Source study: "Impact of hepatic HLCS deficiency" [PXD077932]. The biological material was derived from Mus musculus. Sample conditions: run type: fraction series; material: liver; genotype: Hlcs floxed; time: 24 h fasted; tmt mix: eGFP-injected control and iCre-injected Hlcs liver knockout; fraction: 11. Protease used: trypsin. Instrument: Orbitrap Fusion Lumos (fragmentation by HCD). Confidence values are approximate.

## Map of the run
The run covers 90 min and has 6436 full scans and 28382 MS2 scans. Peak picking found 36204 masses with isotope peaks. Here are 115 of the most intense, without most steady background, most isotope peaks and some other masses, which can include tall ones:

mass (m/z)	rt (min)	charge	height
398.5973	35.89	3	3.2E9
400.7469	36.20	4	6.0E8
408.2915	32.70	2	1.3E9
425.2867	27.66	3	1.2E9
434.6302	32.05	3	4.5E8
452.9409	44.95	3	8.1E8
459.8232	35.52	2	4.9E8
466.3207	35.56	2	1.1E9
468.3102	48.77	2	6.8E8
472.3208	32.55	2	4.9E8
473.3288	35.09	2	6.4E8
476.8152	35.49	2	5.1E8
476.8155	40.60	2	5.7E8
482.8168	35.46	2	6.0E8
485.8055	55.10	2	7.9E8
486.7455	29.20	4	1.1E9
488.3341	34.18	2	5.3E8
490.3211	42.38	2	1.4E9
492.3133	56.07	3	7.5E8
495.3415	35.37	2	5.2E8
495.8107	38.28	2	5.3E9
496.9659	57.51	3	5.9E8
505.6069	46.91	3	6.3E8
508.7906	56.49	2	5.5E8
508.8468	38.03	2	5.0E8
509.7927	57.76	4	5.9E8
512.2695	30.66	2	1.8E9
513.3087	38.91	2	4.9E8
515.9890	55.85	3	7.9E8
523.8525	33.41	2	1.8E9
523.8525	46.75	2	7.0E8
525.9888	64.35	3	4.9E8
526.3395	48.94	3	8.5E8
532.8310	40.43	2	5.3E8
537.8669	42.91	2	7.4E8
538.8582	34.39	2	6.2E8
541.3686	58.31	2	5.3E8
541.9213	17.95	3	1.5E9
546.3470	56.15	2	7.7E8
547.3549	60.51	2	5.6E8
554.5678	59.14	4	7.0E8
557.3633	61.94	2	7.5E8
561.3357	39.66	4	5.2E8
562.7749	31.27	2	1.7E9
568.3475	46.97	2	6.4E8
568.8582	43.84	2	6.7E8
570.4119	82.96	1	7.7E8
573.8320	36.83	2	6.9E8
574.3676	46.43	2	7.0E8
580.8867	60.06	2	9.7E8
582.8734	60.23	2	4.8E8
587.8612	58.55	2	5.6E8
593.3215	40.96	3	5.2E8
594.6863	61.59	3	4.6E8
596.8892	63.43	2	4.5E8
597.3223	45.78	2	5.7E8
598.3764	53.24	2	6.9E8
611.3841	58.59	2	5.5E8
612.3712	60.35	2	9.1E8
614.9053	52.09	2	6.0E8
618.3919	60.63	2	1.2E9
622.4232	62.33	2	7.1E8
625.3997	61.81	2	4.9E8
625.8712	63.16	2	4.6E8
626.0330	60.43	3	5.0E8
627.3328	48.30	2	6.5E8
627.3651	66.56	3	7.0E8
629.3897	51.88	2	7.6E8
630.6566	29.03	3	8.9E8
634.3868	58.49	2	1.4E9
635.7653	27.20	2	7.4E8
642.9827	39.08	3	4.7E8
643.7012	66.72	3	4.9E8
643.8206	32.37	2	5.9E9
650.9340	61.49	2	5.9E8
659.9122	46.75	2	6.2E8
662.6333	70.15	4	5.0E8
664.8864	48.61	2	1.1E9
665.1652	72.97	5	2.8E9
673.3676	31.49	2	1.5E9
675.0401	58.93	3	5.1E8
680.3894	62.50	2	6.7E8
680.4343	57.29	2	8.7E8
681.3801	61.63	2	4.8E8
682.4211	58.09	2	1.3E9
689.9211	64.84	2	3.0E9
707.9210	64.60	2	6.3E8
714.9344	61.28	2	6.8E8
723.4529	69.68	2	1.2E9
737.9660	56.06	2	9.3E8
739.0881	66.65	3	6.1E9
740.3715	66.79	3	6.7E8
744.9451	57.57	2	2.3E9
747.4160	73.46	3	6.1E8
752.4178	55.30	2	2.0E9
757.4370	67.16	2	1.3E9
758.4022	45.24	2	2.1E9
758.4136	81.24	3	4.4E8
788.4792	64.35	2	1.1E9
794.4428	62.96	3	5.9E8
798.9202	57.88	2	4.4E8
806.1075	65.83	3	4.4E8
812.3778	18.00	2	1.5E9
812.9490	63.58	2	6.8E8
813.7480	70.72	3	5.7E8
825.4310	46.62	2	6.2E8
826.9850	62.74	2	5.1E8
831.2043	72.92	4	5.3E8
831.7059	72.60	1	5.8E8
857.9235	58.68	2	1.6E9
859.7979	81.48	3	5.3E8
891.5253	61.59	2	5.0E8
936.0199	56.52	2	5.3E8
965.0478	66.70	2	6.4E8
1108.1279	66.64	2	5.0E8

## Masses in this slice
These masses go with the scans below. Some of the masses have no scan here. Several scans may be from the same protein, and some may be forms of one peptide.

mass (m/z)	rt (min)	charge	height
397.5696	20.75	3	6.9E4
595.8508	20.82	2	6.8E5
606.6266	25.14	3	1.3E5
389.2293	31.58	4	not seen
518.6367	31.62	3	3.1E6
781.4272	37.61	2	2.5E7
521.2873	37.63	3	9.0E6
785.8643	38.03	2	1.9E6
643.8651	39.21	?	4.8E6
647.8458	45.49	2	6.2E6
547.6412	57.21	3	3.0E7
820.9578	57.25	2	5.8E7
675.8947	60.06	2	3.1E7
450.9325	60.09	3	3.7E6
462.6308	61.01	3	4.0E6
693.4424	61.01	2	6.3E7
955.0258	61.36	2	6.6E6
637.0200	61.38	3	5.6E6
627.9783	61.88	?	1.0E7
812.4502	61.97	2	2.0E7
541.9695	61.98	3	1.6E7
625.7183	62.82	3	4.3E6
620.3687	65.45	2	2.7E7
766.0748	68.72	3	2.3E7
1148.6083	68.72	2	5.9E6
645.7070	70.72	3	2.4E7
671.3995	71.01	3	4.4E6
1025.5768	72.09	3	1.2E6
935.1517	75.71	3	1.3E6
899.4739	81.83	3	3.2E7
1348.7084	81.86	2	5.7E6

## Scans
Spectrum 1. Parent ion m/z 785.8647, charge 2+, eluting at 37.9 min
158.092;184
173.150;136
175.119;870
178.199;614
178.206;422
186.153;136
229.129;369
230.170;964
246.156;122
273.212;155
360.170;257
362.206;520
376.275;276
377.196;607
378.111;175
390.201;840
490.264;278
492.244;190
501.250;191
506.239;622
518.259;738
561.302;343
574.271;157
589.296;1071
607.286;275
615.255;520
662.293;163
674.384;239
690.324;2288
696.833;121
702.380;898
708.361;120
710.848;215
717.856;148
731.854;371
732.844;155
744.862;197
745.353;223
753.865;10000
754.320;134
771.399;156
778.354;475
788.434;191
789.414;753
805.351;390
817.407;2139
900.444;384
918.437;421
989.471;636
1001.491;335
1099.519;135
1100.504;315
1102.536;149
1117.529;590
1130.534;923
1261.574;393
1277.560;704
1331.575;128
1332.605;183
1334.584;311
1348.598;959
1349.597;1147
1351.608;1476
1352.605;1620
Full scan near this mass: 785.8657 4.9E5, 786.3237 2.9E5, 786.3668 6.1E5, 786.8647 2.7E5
Explained peaks: y1+ 175.119; y2+ 246.156; y3+ 377.196; y4+ 506.239; y5+ 607.286; y6+ 754.320; b1+ 390.201; b2+ 518.259; b3+ 589.296; b4+ 702.380; b5+ 817.407; y1-NH3+ 158.092; y2-NH3+ 229.129; y3-NH3+ 360.170; y6-CH4SO+ 690.324; y7-CH4SO+ 805.351; y8-CH4SO+ 918.437; y9-CH4SO+ 989.471; y10-CH4SO+ 1117.529; b6-CH4SO+ 900.444; b7-CH4SO+ 1001.491; b8-CH4SO+ 1130.534; b9-CH4SO+ 1261.574; b10-CH4SO+ 1332.605; a1+ 362.206; a2+ 490.264; a3+ 561.302; a4+ 674.384; a5+ 789.414; p-CH4SO++ 753.865; whole tag 230.170
Proposed sequence: (+229.16)-C(+57.02)QALDM(+15.99)TEMAR
Certainty: 99%
Protein: Kininogen-1 (Kng1, O08677)

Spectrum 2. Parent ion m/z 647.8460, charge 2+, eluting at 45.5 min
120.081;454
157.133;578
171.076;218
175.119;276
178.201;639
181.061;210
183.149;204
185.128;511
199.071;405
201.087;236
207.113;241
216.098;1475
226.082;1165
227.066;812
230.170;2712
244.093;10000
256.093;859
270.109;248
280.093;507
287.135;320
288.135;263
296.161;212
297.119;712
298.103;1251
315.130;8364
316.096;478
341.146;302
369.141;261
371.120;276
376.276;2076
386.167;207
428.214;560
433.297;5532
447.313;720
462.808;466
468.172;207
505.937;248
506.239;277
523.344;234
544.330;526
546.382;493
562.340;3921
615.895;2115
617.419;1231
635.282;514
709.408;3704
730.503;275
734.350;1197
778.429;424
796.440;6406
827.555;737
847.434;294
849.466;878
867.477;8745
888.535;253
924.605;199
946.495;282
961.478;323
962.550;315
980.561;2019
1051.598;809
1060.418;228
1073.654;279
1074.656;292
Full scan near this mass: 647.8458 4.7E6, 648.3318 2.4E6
Explained peaks: y1+ 376.276; y2+ 433.297; y3+ 562.340; y4+ 709.408; y5+ 796.440; y6+ 867.477; y7+ 980.561; y8+ 1051.598; b2+ 244.093; b3+ 315.130; b4+ 428.214; y3-H2O+ 544.330; y5-H2O+ 778.429; y6-H2O+ 849.466; y7-H2O+ 962.550; b2-H2O+ 226.082; b2-NH3+ 227.066; b3-H2O+ 297.119; b3-NH3+ 298.103; a2+ 216.098; a3+ 287.135; int AI-CO 157.133; int AI 185.128; int EA 201.087; imm. F 120.081; whole tag 230.170
Proposed sequence: NEAIASFEGK(+229.16)
Certainty: 99%
Protein: RUN and FYVE domain-containing protein 1 (Rufy1, Q8BIJ7)

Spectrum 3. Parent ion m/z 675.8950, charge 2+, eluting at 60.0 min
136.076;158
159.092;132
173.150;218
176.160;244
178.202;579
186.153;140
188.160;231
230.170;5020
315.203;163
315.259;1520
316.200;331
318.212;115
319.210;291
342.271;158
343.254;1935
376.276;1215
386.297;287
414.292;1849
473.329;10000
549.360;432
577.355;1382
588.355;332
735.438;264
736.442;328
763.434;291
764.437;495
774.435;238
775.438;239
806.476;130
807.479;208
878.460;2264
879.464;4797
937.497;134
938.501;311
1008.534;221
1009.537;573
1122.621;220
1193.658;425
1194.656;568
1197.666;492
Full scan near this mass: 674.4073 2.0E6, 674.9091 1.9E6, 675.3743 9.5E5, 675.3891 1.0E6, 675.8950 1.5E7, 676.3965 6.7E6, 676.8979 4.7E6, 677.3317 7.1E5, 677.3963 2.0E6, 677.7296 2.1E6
Explained peaks: y1+ 376.276; y2+ 473.329; y3+ 588.355; y4+ 774.435; y5+ 937.497; y6+ 1008.534; b1+ 343.254; b2+ 414.292; b3+ 577.355; b4+ 763.434; b5+ 878.460; a1+ 315.259; a2+ 386.297; a3+ 549.360; a4+ 735.438; imm. Y 136.076; imm. W 159.092; whole tag 230.170; y4+ isotope 775.438
Proposed sequence: (+229.16)-IAYWDPK(+229.16)
Certainty: 99%
Protein: Alpha-tocopherol transfer protein (Ttpa, Q8BWP5)

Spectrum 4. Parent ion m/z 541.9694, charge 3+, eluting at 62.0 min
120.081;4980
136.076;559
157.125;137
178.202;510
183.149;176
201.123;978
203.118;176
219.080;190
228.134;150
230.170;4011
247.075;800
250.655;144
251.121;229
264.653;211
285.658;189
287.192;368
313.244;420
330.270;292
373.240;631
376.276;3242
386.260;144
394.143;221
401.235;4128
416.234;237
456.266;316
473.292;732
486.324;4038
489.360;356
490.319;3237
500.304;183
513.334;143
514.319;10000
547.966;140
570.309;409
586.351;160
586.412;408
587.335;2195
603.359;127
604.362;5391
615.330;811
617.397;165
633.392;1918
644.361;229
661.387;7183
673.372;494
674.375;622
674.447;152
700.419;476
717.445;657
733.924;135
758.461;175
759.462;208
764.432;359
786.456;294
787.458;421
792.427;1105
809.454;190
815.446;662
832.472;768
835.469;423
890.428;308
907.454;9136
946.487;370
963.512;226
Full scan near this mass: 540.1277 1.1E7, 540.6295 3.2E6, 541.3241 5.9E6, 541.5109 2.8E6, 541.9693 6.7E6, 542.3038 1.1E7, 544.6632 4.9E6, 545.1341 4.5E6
Explained peaks: y1+ 376.276; y2+ 490.319; y3+ 604.362; y4+ 717.445; y5+ 832.472; y6+ 963.512; b1+ 287.192; b2+ 401.235; b3+ 514.319; b4+ 661.387; b5+ 792.427; b6+ 907.454; y2-NH3+ 473.292; y3-H2O+ 586.351; y3-NH3+ 587.335; y4-NH3+ 700.419; y5-NH3+ 815.446; y6-NH3+ 946.487; b4-NH3+ 644.361; b6-NH3+ 890.428; a2+ 373.240; a3+ 486.324; a4+ 633.392; a5+ 764.432; int MD-CO 219.080; int NL 228.134; int MD 247.075; int FMD 394.143; imm. F 120.081; whole tag 230.170
Proposed sequence: (+229.16)-GNLFMDINNK(+229.16)
Certainty: 99%
Protein: Kininogen-1 (Kng1, O08677)

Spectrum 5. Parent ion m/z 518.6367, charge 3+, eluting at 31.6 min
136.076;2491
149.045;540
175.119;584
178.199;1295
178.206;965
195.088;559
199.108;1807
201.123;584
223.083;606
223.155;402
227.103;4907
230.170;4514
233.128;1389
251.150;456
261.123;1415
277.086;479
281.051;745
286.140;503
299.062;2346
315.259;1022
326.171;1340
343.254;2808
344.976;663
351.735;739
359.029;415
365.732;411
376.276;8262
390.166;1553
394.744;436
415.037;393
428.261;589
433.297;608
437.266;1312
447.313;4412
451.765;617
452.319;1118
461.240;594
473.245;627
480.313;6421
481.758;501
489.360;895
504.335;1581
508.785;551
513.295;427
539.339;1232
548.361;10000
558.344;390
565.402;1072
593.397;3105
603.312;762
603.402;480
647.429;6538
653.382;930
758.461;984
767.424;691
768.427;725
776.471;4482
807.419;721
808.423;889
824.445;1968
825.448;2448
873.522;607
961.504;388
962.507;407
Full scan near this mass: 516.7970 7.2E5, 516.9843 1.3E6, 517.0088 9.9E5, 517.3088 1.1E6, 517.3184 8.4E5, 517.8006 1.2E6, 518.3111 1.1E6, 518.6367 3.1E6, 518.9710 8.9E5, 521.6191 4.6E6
Explained peaks: y1+ 376.276; y2+ 539.339; y3+ 653.382; y4+ 767.424; y5+ 824.445; y6+ 961.504; b1+ 343.254; b2+ 480.313; b3+ 593.397; b4++ 365.732; y5-NH3+ 807.419; a1+ 315.259; a2+ 452.319; a3+ 565.402; imm. Y 136.076; whole tag 230.170; y6+ isotope 962.507
Proposed sequence: (+229.16)-IHLHGNNYK(+229.16)
Certainty: 99%
Protein: Alpha-tocopherol transfer protein (Ttpa, Q8BWP5)

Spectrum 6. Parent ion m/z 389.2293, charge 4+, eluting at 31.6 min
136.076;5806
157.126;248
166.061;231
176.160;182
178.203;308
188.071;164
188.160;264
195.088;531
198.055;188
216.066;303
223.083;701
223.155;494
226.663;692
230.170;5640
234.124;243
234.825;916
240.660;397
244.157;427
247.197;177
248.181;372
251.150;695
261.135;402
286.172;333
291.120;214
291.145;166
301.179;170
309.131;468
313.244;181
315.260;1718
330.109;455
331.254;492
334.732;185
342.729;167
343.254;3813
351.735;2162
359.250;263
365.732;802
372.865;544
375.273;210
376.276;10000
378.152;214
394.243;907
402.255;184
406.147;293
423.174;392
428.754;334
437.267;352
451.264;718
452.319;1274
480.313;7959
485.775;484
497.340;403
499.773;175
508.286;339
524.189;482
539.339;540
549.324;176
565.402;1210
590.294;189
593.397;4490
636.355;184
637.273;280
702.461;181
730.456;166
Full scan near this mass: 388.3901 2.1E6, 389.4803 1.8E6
The same neutral mass as scan 5, in a different charge state and at about the same time. Recurring here: scan 5's b1+, b2+, b3+, b4++, y1+ and y2+.
Explained peaks: y1+ 376.276; y2+ 539.339; b1+ 343.254; b2+ 480.313; b2++ 240.660; b3+ 593.397; b4+ 730.456; b4++ 365.732; b4+++ 244.157; b5++ 394.243; b6++ 451.264; b6+++ 301.179; b7++ 508.286; y1-NH3+ 359.250; y3-NH3+ 636.355; b7-NH3++ 499.773; a1+ 315.260; a2+ 452.319; a3+ 565.402; a4+ 702.461; int HG 195.088; int HL-CO 223.155; int HL 251.150; int HGN 309.131; int HGNN 423.174; imm. Y 136.076; whole tag 230.170
Proposed sequence: (+229.16)-IHLHGNNYK(+229.16)
Certainty: 99%
Protein: Alpha-tocopherol transfer protein (Ttpa, Q8BWP5)

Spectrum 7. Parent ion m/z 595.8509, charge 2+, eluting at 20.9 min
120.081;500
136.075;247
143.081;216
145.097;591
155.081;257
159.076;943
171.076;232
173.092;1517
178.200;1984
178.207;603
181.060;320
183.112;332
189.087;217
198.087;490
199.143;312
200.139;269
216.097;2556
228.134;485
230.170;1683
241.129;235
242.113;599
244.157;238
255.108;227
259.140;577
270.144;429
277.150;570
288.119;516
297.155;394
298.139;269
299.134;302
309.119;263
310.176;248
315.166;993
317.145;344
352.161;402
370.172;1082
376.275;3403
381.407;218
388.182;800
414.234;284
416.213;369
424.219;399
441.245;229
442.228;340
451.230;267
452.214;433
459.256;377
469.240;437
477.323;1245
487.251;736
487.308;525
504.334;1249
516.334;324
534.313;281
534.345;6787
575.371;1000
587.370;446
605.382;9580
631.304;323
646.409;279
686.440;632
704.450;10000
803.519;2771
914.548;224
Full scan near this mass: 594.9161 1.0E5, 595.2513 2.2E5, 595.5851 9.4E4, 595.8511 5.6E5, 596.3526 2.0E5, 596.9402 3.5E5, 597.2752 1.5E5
Explained peaks: y1+ 376.275; y2+ 477.323; y3+ 534.345; y4+ 605.382; y5+ 704.450; y6+ 803.519; b2+ 173.092; b4+ 388.182; b5+ 487.251; y3-H2O+ 516.334; y4-H2O+ 587.370; y5-H2O+ 686.440; y7-NH3+ 914.548; b2-H2O+ 155.081; b3-H2O+ 242.113; b4-H2O+ 370.172; b5-H2O+ 469.240; a2+ 145.097; a5+ 459.256; int GT 159.076; int TS-H2O 171.076; int TS 189.087; int SQ-H2O 198.087; int VV 199.143; int QV-CO 200.139; int SQ 216.097; int QV 228.134; int SQV-H2O 297.155; int TSQ-H2O 299.134; int SQV 315.166; int TSQ 317.145; int SQVV 414.234; int TSQV 416.213; whole tag 230.170
Proposed sequence: ATSQVVAGTK(+229.16)
Certainty: 99%
Protein: Kininogen-1 (Kng1, O08677)

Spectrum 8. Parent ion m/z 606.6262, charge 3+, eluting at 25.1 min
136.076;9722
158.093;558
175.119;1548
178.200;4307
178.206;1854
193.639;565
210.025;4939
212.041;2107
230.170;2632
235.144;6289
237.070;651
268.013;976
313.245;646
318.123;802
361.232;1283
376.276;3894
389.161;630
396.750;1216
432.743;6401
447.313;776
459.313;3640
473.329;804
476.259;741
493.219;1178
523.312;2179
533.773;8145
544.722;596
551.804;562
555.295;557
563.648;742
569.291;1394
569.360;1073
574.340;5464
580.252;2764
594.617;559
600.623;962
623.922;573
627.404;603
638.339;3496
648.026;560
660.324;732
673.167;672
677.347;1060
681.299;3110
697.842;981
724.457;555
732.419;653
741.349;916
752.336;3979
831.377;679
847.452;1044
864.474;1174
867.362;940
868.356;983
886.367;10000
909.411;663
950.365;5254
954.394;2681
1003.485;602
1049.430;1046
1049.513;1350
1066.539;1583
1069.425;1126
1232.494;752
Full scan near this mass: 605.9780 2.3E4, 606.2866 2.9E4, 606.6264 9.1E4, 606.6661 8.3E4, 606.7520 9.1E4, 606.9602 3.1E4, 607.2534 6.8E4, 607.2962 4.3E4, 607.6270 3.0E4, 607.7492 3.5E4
Explained peaks: y1+ 175.119; y4+ 493.219; y5+ 580.252; y6+ 681.299; y7+ 752.336; y8+ 867.362; y9+ 954.394; y10+ 1069.425; y11+ 1232.494; b1++ 193.639; b5+ 864.474; b5++ 432.743; b6++ 476.259; b7+ 1066.539; b7++ 533.773; b8++ 569.291; y1-NH3+ 158.093; y2-NH3+ 318.123; y3-NH3+ 389.161; b3-NH3+ 569.360; b4-NH3+ 732.419; b5-NH3+ 847.452; b7-NH3+ 1049.513; b11-H2O++ 697.842; p-H2O+++ 600.623; imm. Y 136.076; whole tag 230.170
Proposed sequence: (+229.16)-RVTYDSDATSSAC(+57.02)R
Certainty: 99%
Protein: Leptin receptor gene-related protein (Leprot, O89013)

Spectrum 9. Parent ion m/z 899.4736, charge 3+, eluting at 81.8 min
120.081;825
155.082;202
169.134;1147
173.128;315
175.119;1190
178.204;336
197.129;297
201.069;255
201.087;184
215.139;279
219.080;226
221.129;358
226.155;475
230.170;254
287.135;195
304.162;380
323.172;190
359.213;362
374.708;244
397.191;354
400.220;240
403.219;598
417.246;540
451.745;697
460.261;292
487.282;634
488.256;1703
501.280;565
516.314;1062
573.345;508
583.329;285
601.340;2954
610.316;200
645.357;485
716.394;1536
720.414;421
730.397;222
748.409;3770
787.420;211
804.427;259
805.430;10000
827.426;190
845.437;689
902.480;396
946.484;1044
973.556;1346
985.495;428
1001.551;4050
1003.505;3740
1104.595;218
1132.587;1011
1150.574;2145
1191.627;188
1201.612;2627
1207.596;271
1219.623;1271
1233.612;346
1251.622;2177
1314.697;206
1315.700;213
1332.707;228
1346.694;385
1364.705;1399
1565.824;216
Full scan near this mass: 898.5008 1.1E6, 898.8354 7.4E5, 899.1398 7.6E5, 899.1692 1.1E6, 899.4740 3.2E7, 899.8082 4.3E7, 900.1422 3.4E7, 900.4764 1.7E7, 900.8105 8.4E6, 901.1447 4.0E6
Explained peaks: y1+ 175.119; y2+ 304.162; y3+ 417.246; y4+ 516.314; y5+ 645.357; y6+ 716.394; y7+ 845.437; y8+ 946.484; y9+ 1003.505; y10+ 1150.574; y11+ 1251.622; y12+ 1364.705; b1+ 359.213; b2+ 488.256; b3+ 601.340; b4+ 748.409; b5+ 805.430; b6+ 902.480; b7+ 1001.551; b8+ 1132.587; b9+ 1219.623; b10+ 1332.707; y2-NH3+ 287.135; y3-NH3+ 400.220; y7-H2O+ 827.426; y9-H2O+ 985.495; y11-H2O+ 1233.612; y12-H2O+ 1346.694; b3-H2O+ 583.329; b4-H2O+ 730.397; b5-H2O+ 787.420; b9-H2O+ 1201.612; b10-H2O+ 1314.697; a2+ 460.261; a3+ 573.345; a4+ 720.414; a7+ 973.556; a8+ 1104.595; a9+ 1191.627; int GP 155.082; int PV-CO 169.134; int PV 197.129; int MS-H2O 201.069; int EA 201.087; int LT 215.139; int MS 219.080; imm. F 120.081; whole tag 230.170; b10-H2O+ isotope 1315.700
Proposed sequence: (+229.16)-EEIFGPVMSILTFGTEAEVLER
Certainty: 99%
Protein: 4-trimethylaminobutyraldehyde dehydrogenase (Aldh9a1, Q9JLJ2)

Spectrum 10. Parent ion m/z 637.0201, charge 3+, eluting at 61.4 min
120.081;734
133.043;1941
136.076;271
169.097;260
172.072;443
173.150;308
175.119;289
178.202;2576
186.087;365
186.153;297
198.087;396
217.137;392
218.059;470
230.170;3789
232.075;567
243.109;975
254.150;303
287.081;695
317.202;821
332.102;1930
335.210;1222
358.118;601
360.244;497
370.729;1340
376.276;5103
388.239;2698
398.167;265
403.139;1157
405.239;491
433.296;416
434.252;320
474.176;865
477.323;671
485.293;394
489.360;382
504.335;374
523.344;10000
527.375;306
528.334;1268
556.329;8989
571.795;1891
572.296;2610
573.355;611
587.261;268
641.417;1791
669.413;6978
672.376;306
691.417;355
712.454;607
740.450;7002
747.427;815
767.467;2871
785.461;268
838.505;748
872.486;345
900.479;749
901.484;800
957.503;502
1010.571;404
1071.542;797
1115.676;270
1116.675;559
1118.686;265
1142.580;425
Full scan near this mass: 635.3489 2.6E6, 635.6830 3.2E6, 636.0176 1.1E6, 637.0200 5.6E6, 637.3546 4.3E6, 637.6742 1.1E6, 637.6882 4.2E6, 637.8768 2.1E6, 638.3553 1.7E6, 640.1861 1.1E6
Explained peaks: y1+ 376.276; y2+ 523.344; y4+ 767.467; y5+ 838.505; b1+ 317.202; b2+ 388.239; b3+ 485.293; b4+ 556.329; b5+ 669.413; b6+ 740.450; b7+ 900.479; b8+ 957.503; b9+ 1071.542; b10+ 1142.580; a2+ 360.244; a4+ 528.334; a5+ 641.417; a6+ 712.454; a7+ 872.486; int AP 169.097; int GN 172.072; int NA 186.087; int C(+57.02)G 218.059; int AC(+57.02) 232.075; int GNA 243.109; int C(+57.02)GN 332.102; int AC(+57.02)GN 403.139; imm. F 120.081; imm. C(cam) 133.043; whole tag 230.170; b7+ isotope 901.484
Proposed sequence: (+229.16)-SAPALAC(+57.02)GNAMIFK(+229.16)
Certainty: 99%
Protein: 4-trimethylaminobutyraldehyde dehydrogenase (Aldh9a1, Q9JLJ2)

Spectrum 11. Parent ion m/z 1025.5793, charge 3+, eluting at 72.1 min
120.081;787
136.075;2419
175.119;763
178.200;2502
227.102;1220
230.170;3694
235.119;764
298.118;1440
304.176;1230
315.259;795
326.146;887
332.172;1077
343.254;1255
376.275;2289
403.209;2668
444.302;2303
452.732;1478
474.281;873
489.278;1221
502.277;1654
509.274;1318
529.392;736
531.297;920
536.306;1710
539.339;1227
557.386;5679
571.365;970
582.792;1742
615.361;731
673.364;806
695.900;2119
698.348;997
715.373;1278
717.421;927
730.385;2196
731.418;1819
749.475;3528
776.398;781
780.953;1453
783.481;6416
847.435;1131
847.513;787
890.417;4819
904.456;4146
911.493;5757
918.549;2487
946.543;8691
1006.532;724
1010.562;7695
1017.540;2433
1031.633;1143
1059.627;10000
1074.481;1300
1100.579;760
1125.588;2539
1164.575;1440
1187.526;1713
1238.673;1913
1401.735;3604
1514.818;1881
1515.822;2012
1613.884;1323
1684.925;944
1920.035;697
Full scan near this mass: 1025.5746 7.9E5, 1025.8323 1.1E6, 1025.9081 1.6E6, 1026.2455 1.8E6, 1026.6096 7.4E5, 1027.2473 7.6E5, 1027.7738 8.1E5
Explained peaks: y1+ 175.119; y4+ 489.278; y6+ 715.373; y8+ 911.493; y9+ 1010.562; y10+ 1125.588; y11+ 1238.673; y12+ 1401.735; y13+ 1514.818; y14+ 1613.884; y15+ 1684.925; b1+ 343.254; b2+ 444.302; b3+ 557.386; b5+ 783.481; b6+ 946.543; b7+ 1059.627; b10++ 695.900; b11++ 731.418; b12++ 780.953; y6-NH3+ 698.348; a1+ 315.259; a3+ 529.392; a6+ 918.549; a7+ 1031.633; int PE 227.102; int PH 235.119; int PPH 332.172; int PPHA 403.209; int PPHAV 502.277; int PPHAVI 615.361; imm. Y 136.075; whole tag 230.170; y13+ isotope 1515.822
Proposed sequence: (+229.16)-LTLPEYLPPHAVIYIDVPVPEVQSR
Certainty: 99%
Protein: NADH dehydrogenase [ubiquinone] 1 alpha subcomplex subunit 10, mitochondrial (Ndufa10, Q99LC3)

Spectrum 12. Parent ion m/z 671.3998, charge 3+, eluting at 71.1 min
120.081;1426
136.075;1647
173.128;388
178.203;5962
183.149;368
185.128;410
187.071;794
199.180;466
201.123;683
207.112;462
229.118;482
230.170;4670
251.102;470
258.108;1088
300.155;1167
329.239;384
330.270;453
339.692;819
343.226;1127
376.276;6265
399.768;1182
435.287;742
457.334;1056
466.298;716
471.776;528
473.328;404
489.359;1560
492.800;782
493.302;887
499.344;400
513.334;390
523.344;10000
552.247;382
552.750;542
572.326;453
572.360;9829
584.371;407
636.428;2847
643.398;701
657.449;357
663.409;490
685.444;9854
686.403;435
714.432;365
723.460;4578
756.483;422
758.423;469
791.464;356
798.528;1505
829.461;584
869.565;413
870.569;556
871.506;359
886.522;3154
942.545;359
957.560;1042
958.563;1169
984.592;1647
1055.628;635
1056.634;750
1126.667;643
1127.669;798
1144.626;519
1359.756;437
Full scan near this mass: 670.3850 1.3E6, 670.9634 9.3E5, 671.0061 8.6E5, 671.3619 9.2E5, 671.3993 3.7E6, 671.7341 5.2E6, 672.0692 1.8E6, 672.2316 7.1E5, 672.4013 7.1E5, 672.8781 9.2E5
Explained peaks: y1+ 376.276; y2+ 523.344; y3+ 636.428; y4+ 723.460; y5+ 886.522; y6+ 957.560; b2+ 457.334; b3+ 572.360; b4+ 685.444; b4++ 343.226; b5+ 798.528; b5++ 399.768; b6+ 869.565; b6++ 435.287; b7+ 984.592; b7++ 492.800; b8+ 1055.628; b9+ 1126.667; a1+ 330.270; a4+ 657.449; int SI-CO 173.128; int IA 185.128; int AD 187.071; int SI 201.123; int DI 229.118; int YS 251.102; int ADA 258.108; int IAD 300.155; imm. F 120.081; imm. Y 136.075; whole tag 230.170; b7++ isotope 493.302; y6+ isotope 958.563; b8+ isotope 1056.634; b9+ isotope 1127.669
Proposed sequence: K(+229.16)VDIIADAAYSIFK(+229.16)
Certainty: 98%
Protein: Hydroxysteroid dehydrogenase-like protein 2 (Hsdl2, Q2TPA8)

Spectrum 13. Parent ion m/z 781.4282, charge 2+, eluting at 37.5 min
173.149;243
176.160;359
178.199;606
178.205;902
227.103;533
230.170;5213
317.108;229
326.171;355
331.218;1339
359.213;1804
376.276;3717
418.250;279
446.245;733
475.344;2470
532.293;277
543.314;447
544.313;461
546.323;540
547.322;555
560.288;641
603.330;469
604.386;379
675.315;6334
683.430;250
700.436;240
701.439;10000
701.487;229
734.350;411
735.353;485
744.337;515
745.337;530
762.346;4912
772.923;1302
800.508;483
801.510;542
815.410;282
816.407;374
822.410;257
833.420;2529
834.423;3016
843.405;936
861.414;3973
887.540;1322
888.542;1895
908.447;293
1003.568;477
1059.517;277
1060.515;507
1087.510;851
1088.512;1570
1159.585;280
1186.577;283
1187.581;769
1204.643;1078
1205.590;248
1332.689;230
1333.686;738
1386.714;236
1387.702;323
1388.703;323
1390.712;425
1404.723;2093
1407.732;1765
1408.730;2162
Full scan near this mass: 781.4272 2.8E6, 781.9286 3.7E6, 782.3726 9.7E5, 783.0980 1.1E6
Explained peaks: y1+ 376.276; y2+ 475.344; y3+ 604.386; y4+ 701.439; y5+ 800.508; y6+ 887.540; b1+ 359.213; b2+ 446.245; b3+ 560.288; b4+ 675.315; b5+ 762.346; b6+ 861.414; b8+ 1087.510; b9+ 1186.577; y4-H2O+ 683.430; b5-H2O+ 744.337; b6-H2O+ 843.405; a1+ 331.218; a2+ 418.250; a3+ 532.293; a5+ 734.350; a6+ 833.420; a8+ 1059.517; int PE 227.103; int SND 317.108; int VPE 326.171; whole tag 230.170
Proposed sequence: (+229.16)-ESNDSVPEVK(+229.16)
Certainty: 99%
Protein: Hydroxysteroid dehydrogenase-like protein 2 (Hsdl2, Q2TPA8)

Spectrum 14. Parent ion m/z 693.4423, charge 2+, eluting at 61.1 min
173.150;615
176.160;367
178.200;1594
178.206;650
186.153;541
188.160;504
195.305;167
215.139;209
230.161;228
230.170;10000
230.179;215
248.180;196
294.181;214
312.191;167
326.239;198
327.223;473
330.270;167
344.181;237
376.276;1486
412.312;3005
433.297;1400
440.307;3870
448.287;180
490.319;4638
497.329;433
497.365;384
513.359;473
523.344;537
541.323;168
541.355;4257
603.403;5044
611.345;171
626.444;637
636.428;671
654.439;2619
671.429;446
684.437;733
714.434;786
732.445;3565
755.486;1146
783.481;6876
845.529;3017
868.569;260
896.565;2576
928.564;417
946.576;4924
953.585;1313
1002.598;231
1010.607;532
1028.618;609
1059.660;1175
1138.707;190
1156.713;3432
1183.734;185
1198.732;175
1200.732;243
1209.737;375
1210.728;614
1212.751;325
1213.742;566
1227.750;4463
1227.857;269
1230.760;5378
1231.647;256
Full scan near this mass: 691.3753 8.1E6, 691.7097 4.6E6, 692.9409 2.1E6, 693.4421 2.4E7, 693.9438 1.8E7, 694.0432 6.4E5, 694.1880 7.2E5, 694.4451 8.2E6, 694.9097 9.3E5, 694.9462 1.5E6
Explained peaks: y1+ 376.276; y2+ 433.297; y3+ 490.319; y4+ 603.403; y5+ 732.445; y6+ 845.529; y7+ 946.576; y8+ 1059.660; b1+ 327.223; b2+ 440.307; b3+ 541.355; b4+ 654.439; b5+ 783.481; b6+ 896.565; b7+ 953.585; b8+ 1010.607; y5-H2O+ 714.434; y7-H2O+ 928.564; b3-H2O+ 523.344; b4-H2O+ 636.428; a2+ 412.312; a3+ 513.359; a4+ 626.444; a5+ 755.486; a6+ 868.569; p-H2O++ 684.437; int IT 215.139; int TLE 344.181; whole tag 230.170
Proposed sequence: (+229.16)-PITLELGGK(+229.16)
Certainty: 99%
Protein: 4-trimethylaminobutyraldehyde dehydrogenase (Aldh9a1, Q9JLJ2) (or a close relative)

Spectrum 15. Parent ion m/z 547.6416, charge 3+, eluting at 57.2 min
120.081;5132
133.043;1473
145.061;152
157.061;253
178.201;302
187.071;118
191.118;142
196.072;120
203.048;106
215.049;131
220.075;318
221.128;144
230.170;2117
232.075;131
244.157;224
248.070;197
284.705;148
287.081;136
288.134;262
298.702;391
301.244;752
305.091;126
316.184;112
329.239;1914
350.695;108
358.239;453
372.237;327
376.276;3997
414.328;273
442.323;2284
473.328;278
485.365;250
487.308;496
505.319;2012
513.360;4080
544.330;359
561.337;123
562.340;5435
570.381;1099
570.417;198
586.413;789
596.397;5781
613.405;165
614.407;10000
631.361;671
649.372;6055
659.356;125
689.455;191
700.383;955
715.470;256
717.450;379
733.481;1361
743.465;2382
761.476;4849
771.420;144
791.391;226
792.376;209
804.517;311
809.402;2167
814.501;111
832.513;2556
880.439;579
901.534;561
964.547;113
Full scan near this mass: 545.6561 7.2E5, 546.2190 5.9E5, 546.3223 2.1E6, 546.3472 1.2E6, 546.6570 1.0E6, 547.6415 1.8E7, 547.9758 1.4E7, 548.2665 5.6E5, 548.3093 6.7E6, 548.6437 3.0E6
Explained peaks: y1+ 376.276; y2+ 505.319; y3+ 562.340; y4+ 649.372; y5+ 809.402; y6+ 880.439; b1+ 329.239; b2+ 442.323; b3+ 513.360; b4+ 614.407; b5+ 761.476; b6+ 832.513; y2-H2O+ 487.308; y2-H2O++ 244.157; y3-H2O+ 544.330; y4-H2O+ 631.361; y4-H2O++ 316.184; y5-H2O+ 791.391; y5-NH3+ 792.376; b4-H2O+ 596.397; b5-H2O+ 743.465; b6-H2O+ 814.501; a1+ 301.244; a2+ 414.328; a3+ 485.365; a4+ 586.413; a5+ 733.481; a6+ 804.517; int SG 145.061; int GE 187.071; int C(+57.02)S-CO 220.075; int AC(+57.02) 232.075; int C(+57.02)S 248.070; int C(+57.02)SG-H2O 287.081; int C(+57.02)SG 305.091; imm. F 120.081; imm. C(cam) 133.043; whole tag 230.170
Proposed sequence: (+229.16)-VIATFAC(+57.02)SGEK(+229.16)
Certainty: 99%
Protein: 4-trimethylaminobutyraldehyde dehydrogenase (Aldh9a1, Q9JLJ2)

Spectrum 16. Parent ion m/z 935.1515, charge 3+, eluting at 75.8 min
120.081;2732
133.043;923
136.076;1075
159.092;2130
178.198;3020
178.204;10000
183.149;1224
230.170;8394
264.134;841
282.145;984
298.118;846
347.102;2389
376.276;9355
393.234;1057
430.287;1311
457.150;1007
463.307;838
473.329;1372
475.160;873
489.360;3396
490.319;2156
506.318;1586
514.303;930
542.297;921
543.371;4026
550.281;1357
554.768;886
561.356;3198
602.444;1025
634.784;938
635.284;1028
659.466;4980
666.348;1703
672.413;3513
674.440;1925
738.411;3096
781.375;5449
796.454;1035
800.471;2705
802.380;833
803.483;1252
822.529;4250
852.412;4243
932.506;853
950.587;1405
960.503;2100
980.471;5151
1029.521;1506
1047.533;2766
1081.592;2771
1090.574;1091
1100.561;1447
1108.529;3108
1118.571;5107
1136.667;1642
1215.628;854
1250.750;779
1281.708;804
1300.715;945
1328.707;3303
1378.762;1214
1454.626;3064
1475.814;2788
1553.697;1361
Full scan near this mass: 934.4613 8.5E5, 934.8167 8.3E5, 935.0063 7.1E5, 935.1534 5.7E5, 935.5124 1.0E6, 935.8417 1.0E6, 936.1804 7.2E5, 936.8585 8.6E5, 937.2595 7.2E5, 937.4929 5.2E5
Explained peaks: y1+ 376.276; y2+ 489.360; y3+ 602.444; y4+ 659.466; y5+ 822.529; y6+ 950.587; y7+ 1136.667; b1+ 393.234; b2+ 506.318; b3+ 666.348; b4+ 781.375; b5+ 852.412; b6+ 980.471; b7+ 1108.529; b10+ 1454.626; b11+ 1553.697; int C(+57.02)DA 347.102; int C(+57.02)DAQ 475.160; imm. C(cam) 133.043; imm. Y 136.076; imm. W 159.092; whole tag 230.170
Proposed sequence: (+229.16)-YLC(+57.02)DAQQC(+57.02)ADVIWQYGLLK(+229.16) via the M+1 peak
Certainty: 99%
Protein: Glutathione S-transferase LANCL1 (Lancl1, O89112)

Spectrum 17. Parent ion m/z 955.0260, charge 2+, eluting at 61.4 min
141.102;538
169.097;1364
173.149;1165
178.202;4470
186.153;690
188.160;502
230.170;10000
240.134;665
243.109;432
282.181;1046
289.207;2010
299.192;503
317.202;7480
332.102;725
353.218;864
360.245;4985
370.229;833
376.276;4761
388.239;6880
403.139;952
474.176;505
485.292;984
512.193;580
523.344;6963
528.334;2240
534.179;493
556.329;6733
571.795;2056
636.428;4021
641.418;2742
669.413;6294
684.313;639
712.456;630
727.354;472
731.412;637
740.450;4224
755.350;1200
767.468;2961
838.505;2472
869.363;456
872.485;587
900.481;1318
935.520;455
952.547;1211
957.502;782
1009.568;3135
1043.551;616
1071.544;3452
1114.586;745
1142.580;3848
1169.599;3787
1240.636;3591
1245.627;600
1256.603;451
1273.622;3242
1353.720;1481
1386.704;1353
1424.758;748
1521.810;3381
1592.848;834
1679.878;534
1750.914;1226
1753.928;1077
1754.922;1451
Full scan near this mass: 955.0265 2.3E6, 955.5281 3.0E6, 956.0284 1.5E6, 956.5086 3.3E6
The same neutral mass as scan 10, in a different charge state and at about the same time. Recurring here: that scan's b7+, b8+, b9+, b10+, y1+, y2+, y4+ and y5+.
Explained peaks: y1+ 376.276; y2+ 523.344; y3+ 636.428; y4+ 767.468; y5+ 838.505; y6+ 952.547; y7+ 1009.568; y8+ 1169.599; y9+ 1240.636; y10+ 1353.720; y11+ 1424.758; y12+ 1521.810; y13+ 1592.848; b1+ 317.202; b2+ 388.239; b3+ 485.292; b4+ 556.329; b5+ 669.413; b6+ 740.450; b7+ 900.481; b8+ 957.502; b9+ 1071.544; b10+ 1142.580; b11+ 1273.622; b12+ 1386.704; y6-NH3+ 935.520; b2-H2O+ 370.229; b11-NH3+ 1256.603; a1+ 289.207; a2+ 360.245; a4+ 528.334; a5+ 641.418; a6+ 712.456; a7+ 872.485; a9+ 1043.551; a10+ 1114.586; a11+ 1245.627; int AP-CO 141.102; int AP 169.097; int APA 240.134; int GNA 243.109; int PAL 282.181; int C(+57.02)GN 332.102; int APAL 353.218; int AC(+57.02)GN 403.139; whole tag 230.170
Proposed sequence: (+229.16)-SAPALAC(+57.02)GNAMIFK(+229.16)
Certainty: 99%
Protein: 4-trimethylaminobutyraldehyde dehydrogenase (Aldh9a1, Q9JLJ2)

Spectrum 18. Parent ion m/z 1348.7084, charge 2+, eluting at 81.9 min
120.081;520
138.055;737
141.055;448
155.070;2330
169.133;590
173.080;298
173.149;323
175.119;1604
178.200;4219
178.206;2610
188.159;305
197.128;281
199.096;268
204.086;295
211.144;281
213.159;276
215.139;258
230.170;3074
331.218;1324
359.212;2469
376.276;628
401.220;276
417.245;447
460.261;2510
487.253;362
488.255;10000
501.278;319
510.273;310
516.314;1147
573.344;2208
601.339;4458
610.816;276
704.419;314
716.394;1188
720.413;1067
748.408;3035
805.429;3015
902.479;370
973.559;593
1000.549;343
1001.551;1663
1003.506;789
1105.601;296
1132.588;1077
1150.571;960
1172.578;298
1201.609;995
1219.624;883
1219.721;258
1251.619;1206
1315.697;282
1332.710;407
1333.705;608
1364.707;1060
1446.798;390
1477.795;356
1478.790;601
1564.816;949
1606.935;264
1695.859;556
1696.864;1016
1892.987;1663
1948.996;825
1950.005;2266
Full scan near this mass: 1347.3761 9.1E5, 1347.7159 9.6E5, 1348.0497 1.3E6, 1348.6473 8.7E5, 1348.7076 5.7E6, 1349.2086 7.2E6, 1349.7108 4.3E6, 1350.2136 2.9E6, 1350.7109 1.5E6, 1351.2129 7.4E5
Same neutral mass as scan 9, in a different charge state and at about the same time. Shared peaks include that scan's y1+, y3+, y4+, y6+, y9+, y10+, y11+ and y12+.
Explained peaks: y1+ 175.119; y3+ 417.245; y4+ 516.314; y6+ 716.394; y9+ 1003.506; y10+ 1150.571; y11+ 1251.619; y12+ 1364.707; y13+ 1477.795; y14+ 1564.816; y15+ 1695.859; y18+ 1948.996; b1+ 359.212; b2+ 488.255; b3+ 601.339; b4+ 748.408; b5+ 805.429; b6+ 902.479; b7+ 1001.551; b8+ 1132.588; b9+ 1219.624; b10+ 1332.710; b9-H2O+ 1201.609; a1+ 331.218; a2+ 460.261; a3+ 573.344; a4+ 720.413; a7+ 973.559; int PV-CO 169.133; int PV 197.128; int VL 213.159; int LT 215.139; int FGPV 401.220; imm. F 120.081; whole tag 230.170; b10+ isotope 1333.705; y13+ isotope 1478.790; y15+ isotope 1696.864
Proposed sequence: (+229.16)-EEIFGPVMSILTFGTEAEVLER
Certainty: 99%
Protein: 4-trimethylaminobutyraldehyde dehydrogenase (Aldh9a1, Q9JLJ2)

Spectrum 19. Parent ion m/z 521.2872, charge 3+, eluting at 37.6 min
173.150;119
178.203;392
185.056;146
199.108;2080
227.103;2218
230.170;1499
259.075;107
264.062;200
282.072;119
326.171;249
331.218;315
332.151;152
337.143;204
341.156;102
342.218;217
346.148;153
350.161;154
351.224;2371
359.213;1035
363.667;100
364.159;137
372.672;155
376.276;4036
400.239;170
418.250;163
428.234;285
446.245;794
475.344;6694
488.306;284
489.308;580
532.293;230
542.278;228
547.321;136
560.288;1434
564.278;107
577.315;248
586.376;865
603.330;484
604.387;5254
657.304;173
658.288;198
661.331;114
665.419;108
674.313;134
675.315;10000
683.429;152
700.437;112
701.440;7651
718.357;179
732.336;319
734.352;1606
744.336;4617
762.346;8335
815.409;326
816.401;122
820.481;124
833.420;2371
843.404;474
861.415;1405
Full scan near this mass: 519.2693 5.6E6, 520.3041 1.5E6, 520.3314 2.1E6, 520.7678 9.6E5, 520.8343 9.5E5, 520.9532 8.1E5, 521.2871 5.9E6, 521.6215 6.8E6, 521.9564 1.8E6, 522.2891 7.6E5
Same neutral mass as scan 13, in a different charge state and at about the same time. Shared peaks include scan 13's b3+, b4+, b5+, b6+, y1+, y2+, y3+ and y4+.
Explained peaks: y1+ 376.276; y2+ 475.344; y3+ 604.387; y4+ 701.440; y4++ 351.224; b1+ 359.213; b2+ 446.245; b3+ 560.288; b4+ 675.315; b5+ 762.346; b6+ 861.415; y3-H2O+ 586.376; y4-H2O+ 683.429; y4-H2O++ 342.218; b2-H2O+ 428.234; b3-H2O+ 542.278; b4-H2O+ 657.304; b4-NH3+ 658.288; b5-H2O+ 744.336; b6-H2O+ 843.404; a1+ 331.218; a2+ 418.250; a3+ 532.293; a5+ 734.352; a6+ 833.420; int PE-CO 199.108; int PE 227.103; int VPE 326.171; whole tag 230.170
Proposed sequence: (+229.16)-ESNDSVPEVK(+229.16)
Certainty: 99%
Protein: Hydroxysteroid dehydrogenase-like protein 2 (Hsdl2, Q2TPA8)

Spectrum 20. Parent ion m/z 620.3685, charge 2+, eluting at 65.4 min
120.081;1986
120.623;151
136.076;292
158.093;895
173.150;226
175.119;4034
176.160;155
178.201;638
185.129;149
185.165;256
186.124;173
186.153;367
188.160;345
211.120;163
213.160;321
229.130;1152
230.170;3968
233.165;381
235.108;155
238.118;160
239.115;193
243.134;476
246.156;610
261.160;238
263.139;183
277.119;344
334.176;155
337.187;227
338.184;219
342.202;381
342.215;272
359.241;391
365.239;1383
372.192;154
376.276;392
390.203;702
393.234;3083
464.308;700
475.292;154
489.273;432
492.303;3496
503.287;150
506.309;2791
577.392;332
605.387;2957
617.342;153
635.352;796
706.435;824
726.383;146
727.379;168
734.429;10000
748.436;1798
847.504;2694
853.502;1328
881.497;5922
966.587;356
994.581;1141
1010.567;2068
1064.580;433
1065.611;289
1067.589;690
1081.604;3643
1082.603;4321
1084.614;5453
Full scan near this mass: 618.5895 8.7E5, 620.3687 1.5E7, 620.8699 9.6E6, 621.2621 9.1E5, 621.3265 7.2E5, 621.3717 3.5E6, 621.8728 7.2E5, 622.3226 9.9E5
Explained peaks: y1+ 175.119; y2+ 246.156; y3+ 359.241; y4+ 506.309; y5+ 635.352; y6+ 748.436; y7+ 847.504; b1+ 393.234; b2+ 492.303; b3+ 605.387; b4+ 734.429; b5+ 881.497; b6+ 994.581; b7+ 1065.611; y1-NH3+ 158.093; y2-NH3+ 229.130; y3-NH3+ 342.215; y5-H2O+ 617.342; a1+ 365.239; a2+ 464.308; a3+ 577.392; a4+ 706.435; a5+ 853.502; a6+ 966.587; int IA 185.129; int VI-CO 185.165; int VI 213.160; int FI-CO 233.165; int IE 243.134; int FI 261.160; int EF 277.119; int VIE 342.202; int IEF-H2O 372.192; int IEF 390.203; int VIEF 489.273; int IEFI 503.287; imm. F 120.081; imm. Y 136.076; whole tag 230.170
Proposed sequence: (+229.16)-YVIEFIAR
Certainty: 99%
Protein: Kininogen-1 (Kng1, O08677)

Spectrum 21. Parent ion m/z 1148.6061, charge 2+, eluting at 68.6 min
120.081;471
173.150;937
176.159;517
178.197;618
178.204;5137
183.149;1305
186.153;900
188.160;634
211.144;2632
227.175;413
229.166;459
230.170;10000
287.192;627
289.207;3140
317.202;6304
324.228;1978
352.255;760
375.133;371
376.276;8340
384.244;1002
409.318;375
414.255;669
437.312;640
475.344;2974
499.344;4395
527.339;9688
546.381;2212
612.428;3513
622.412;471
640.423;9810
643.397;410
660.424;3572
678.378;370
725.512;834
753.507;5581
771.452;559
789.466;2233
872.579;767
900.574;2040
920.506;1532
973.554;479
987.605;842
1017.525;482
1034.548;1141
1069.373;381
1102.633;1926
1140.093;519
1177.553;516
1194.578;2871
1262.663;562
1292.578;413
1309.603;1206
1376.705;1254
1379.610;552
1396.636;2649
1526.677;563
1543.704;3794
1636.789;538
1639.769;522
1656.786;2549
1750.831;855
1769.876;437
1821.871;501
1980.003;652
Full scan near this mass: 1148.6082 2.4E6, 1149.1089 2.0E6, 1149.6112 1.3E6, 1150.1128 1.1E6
Explained peaks: y1+ 376.276; y2+ 475.344; y3+ 546.381; y4+ 660.424; y5+ 789.466; y6+ 920.506; y7+ 1034.548; y8+ 1194.578; y9+ 1309.603; y10+ 1396.636; y11+ 1543.704; y12+ 1656.786; y13+ 1769.876; y15+ 1980.003; b1+ 317.202; b2+ 414.255; b3+ 527.339; b4+ 640.423; b5+ 753.507; b6+ 900.574; b7+ 987.605; b8+ 1102.633; b9+ 1262.663; b10+ 1376.705; b12+ 1636.789; b13+ 1750.831; b14+ 1821.871; y4-NH3+ 643.397; y5-H2O+ 771.452; y7-NH3+ 1017.525; y8-NH3+ 1177.553; y9-NH3+ 1292.578; y10-NH3+ 1379.610; y11-NH3+ 1526.677; y12-NH3+ 1639.769; b4-H2O+ 622.412; a1+ 289.207; a3+ 499.344; a4+ 612.428; a5+ 725.512; a6+ 872.579; p-NH3++ 1140.093; int PL-CO 183.149; int PL 211.144; int LI 227.175; int PLI 324.228; int NME 375.133; int PLII 437.312; imm. F 120.081; whole tag 230.170
Proposed sequence: (+229.16)-SPLIIFSDC(+57.02)NMENAVK(+229.16)
Certainty: 99%
Protein: 4-trimethylaminobutyraldehyde dehydrogenase (Aldh9a1, Q9JLJ2)

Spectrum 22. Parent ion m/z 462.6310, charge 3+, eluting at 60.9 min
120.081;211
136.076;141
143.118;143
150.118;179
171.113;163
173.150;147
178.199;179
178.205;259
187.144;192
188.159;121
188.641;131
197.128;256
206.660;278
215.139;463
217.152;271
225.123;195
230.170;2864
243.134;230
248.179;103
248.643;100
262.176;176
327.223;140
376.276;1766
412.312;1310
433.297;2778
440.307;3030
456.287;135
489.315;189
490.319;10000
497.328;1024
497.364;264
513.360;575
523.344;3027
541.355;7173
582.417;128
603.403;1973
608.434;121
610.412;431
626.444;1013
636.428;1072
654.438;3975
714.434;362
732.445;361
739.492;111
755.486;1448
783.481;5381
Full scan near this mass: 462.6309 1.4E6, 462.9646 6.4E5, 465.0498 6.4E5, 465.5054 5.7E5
The same neutral mass as scan 14, in a different charge state and at about the same time. Recurring here: scan 14's b3+, b4+, b5+, y1+, y2+, y3+, y4+ and y5+.
Explained peaks: y1+ 376.276; y1++ 188.641; y2+ 433.297; y2++ 217.152; y3+ 490.319; y4+ 603.403; y5+ 732.445; b1+ 327.223; b2+ 440.307; b3+ 541.355; b4+ 654.438; b5+ 783.481; y5-H2O+ 714.434; b3-H2O+ 523.344; b4-H2O+ 636.428; a2+ 412.312; a3+ 513.360; a4+ 626.444; a5+ 755.486; int LG-CO 143.118; int LG 171.113; int IT-CO 187.144; int IT-H2O 197.128; int IT 215.139; int LE-H2O 225.123; int LE 243.134; whole tag 230.170
Proposed sequence: (+229.16)-PITLELGGK(+229.16)
Certainty: 99%
Protein: 4-trimethylaminobutyraldehyde dehydrogenase (Aldh9a1, Q9JLJ2) (or a close relative)

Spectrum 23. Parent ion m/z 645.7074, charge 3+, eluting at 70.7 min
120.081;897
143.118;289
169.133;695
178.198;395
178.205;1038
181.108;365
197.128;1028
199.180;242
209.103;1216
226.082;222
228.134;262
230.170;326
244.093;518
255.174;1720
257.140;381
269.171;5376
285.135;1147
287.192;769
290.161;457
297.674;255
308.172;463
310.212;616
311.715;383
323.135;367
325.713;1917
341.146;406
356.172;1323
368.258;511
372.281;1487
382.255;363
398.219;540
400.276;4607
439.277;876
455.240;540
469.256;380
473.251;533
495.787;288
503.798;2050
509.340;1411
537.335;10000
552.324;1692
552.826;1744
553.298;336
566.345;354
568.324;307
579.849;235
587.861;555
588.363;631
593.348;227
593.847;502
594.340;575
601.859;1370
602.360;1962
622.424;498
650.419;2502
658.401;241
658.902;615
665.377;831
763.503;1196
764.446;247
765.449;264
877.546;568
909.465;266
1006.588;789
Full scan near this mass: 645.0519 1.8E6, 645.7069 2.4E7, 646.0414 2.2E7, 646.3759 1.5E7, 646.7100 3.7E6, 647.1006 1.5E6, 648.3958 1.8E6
Explained peaks: y4+ 473.251; b1+ 287.192; b2+ 400.276; b3+ 537.335; b3++ 269.171; b4+ 650.419; b4++ 325.713; b5+ 763.503; b5++ 382.255; b6+ 877.546; b6++ 439.277; b7+ 1006.588; b7++ 503.798; b8++ 552.324; b9++ 601.859; b10++ 658.401; y4-H2O+ 455.240; b9-NH3++ 593.348; a2+ 372.281; a3+ 509.340; a4+ 622.424; int PV-CO 169.133; int HA-CO 181.108; int PV 197.128; int HA 209.103; int NE-H2O 226.082; int IN 228.134; int NE 244.093; int FH-CO 257.140; int FH 285.135; int HAV 308.172; int PVI 310.212; int NEP-H2O 323.135; int NEP 341.146; int FHA 356.172; int IFH 398.219; int IFHA 469.256; int PVIFH 594.340; int PVIFHA 665.377; imm. F 120.081; whole tag 230.170; b8++ isotope 552.826; b9++ isotope 602.360
Proposed sequence: (+229.16)-GIHLINEPVIFHAVF
Certainty: 99%
Protein: Alpha-tocopherol transfer protein (Ttpa, Q8BWP5)

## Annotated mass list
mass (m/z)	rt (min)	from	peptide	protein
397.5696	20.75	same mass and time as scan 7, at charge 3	ATSQVVAGTK(+229.16)	Kng1
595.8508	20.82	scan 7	ATSQVVAGTK(+229.16)	Kng1
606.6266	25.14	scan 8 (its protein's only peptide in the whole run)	(+229.16)-RVTYDSDATSSAC(+57.02)R	Leprot (rests on one peptide)
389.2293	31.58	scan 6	(+229.16)-IHLHGNNYK(+229.16)	Ttpa
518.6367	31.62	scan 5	(+229.16)-IHLHGNNYK(+229.16)	Ttpa
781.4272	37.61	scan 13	(+229.16)-ESNDSVPEVK(+229.16)	Hsdl2
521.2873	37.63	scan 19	(+229.16)-ESNDSVPEVK(+229.16)	Hsdl2
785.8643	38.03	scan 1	(+229.16)-C(+57.02)QALDM(+15.99)TEMAR	Kng1
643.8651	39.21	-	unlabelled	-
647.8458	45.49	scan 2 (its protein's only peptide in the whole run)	NEAIASFEGK(+229.16)	Rufy1 (rests on one peptide)
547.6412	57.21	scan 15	(+229.16)-VIATFAC(+57.02)SGEK(+229.16)	Aldh9a1
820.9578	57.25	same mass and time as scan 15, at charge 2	(+229.16)-VIATFAC(+57.02)SGEK(+229.16)	Aldh9a1
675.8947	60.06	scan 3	(+229.16)-IAYWDPK(+229.16)	Ttpa
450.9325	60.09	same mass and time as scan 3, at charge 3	(+229.16)-IAYWDPK(+229.16)	Ttpa
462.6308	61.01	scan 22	(+229.16)-PITLELGGK(+229.16)	Aldh9a1 (or a close relative)
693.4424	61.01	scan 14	(+229.16)-PITLELGGK(+229.16)	Aldh9a1 (or a close relative)
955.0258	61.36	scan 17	(+229.16)-SAPALAC(+57.02)GNAMIFK(+229.16)	Aldh9a1
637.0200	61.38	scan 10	(+229.16)-SAPALAC(+57.02)GNAMIFK(+229.16)	Aldh9a1
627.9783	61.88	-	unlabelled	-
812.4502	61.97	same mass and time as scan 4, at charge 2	(+229.16)-GNLFMDINNK(+229.16)	Kng1
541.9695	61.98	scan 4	(+229.16)-GNLFMDINNK(+229.16)	Kng1
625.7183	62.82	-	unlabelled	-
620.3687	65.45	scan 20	(+229.16)-YVIEFIAR	Kng1
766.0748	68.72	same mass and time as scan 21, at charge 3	(+229.16)-SPLIIFSDC(+57.02)NMENAVK(+229.16)	Aldh9a1
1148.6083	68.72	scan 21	(+229.16)-SPLIIFSDC(+57.02)NMENAVK(+229.16)	Aldh9a1
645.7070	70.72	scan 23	(+229.16)-GIHLINEPVIFHAVF	Ttpa
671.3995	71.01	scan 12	K(+229.16)VDIIADAAYSIFK(+229.16)	Hsdl2
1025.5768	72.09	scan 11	(+229.16)-LTLPEYLPPHAVIYIDVPVPEVQSR	Ndufa10
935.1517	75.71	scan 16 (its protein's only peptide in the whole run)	(+229.16)-YLC(+57.02)DAQQC(+57.02)ADVIWQYGLLK(+229.16) via the M+1 peak	Lancl1 (rests on one peptide)
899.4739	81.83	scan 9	(+229.16)-EEIFGPVMSILTFGTEAEVLER	Aldh9a1
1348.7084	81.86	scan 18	(+229.16)-EEIFGPVMSILTFGTEAEVLER	Aldh9a1

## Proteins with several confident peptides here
- Scans 1, 4, 7 and 20: 4 peptides of Kininogen-1 (Kng1, O08677). These scans cover residues 230-239, 306-323 and 369-379 of its 661 residues.
- Scans 3, 5, 6 and 23: 3 peptides of Alpha-tocopherol transfer protein (Ttpa, Q8BWP5). These scans cover residues 119-125, 193-207 and 222-230 of its 278 residues.
- Scans 9, 10, 14, 15, 17, 18, 21 and 22: 5 peptides of 4-trimethylaminobutyraldehyde dehydrogenase (Aldh9a1, Q9JLJ2). These scans cover residues 39-49, 167-180, 250-274 and 390-411 of its 494 residues. 1 of the peptides could also come from a close relative.
- Scans 12, 13 and 19: 2 peptides of Hydroxysteroid dehydrogenase-like protein 2 (Hsdl2, Q2TPA8). These scans cover residues 220-233 and 286-295 of its 490 residues.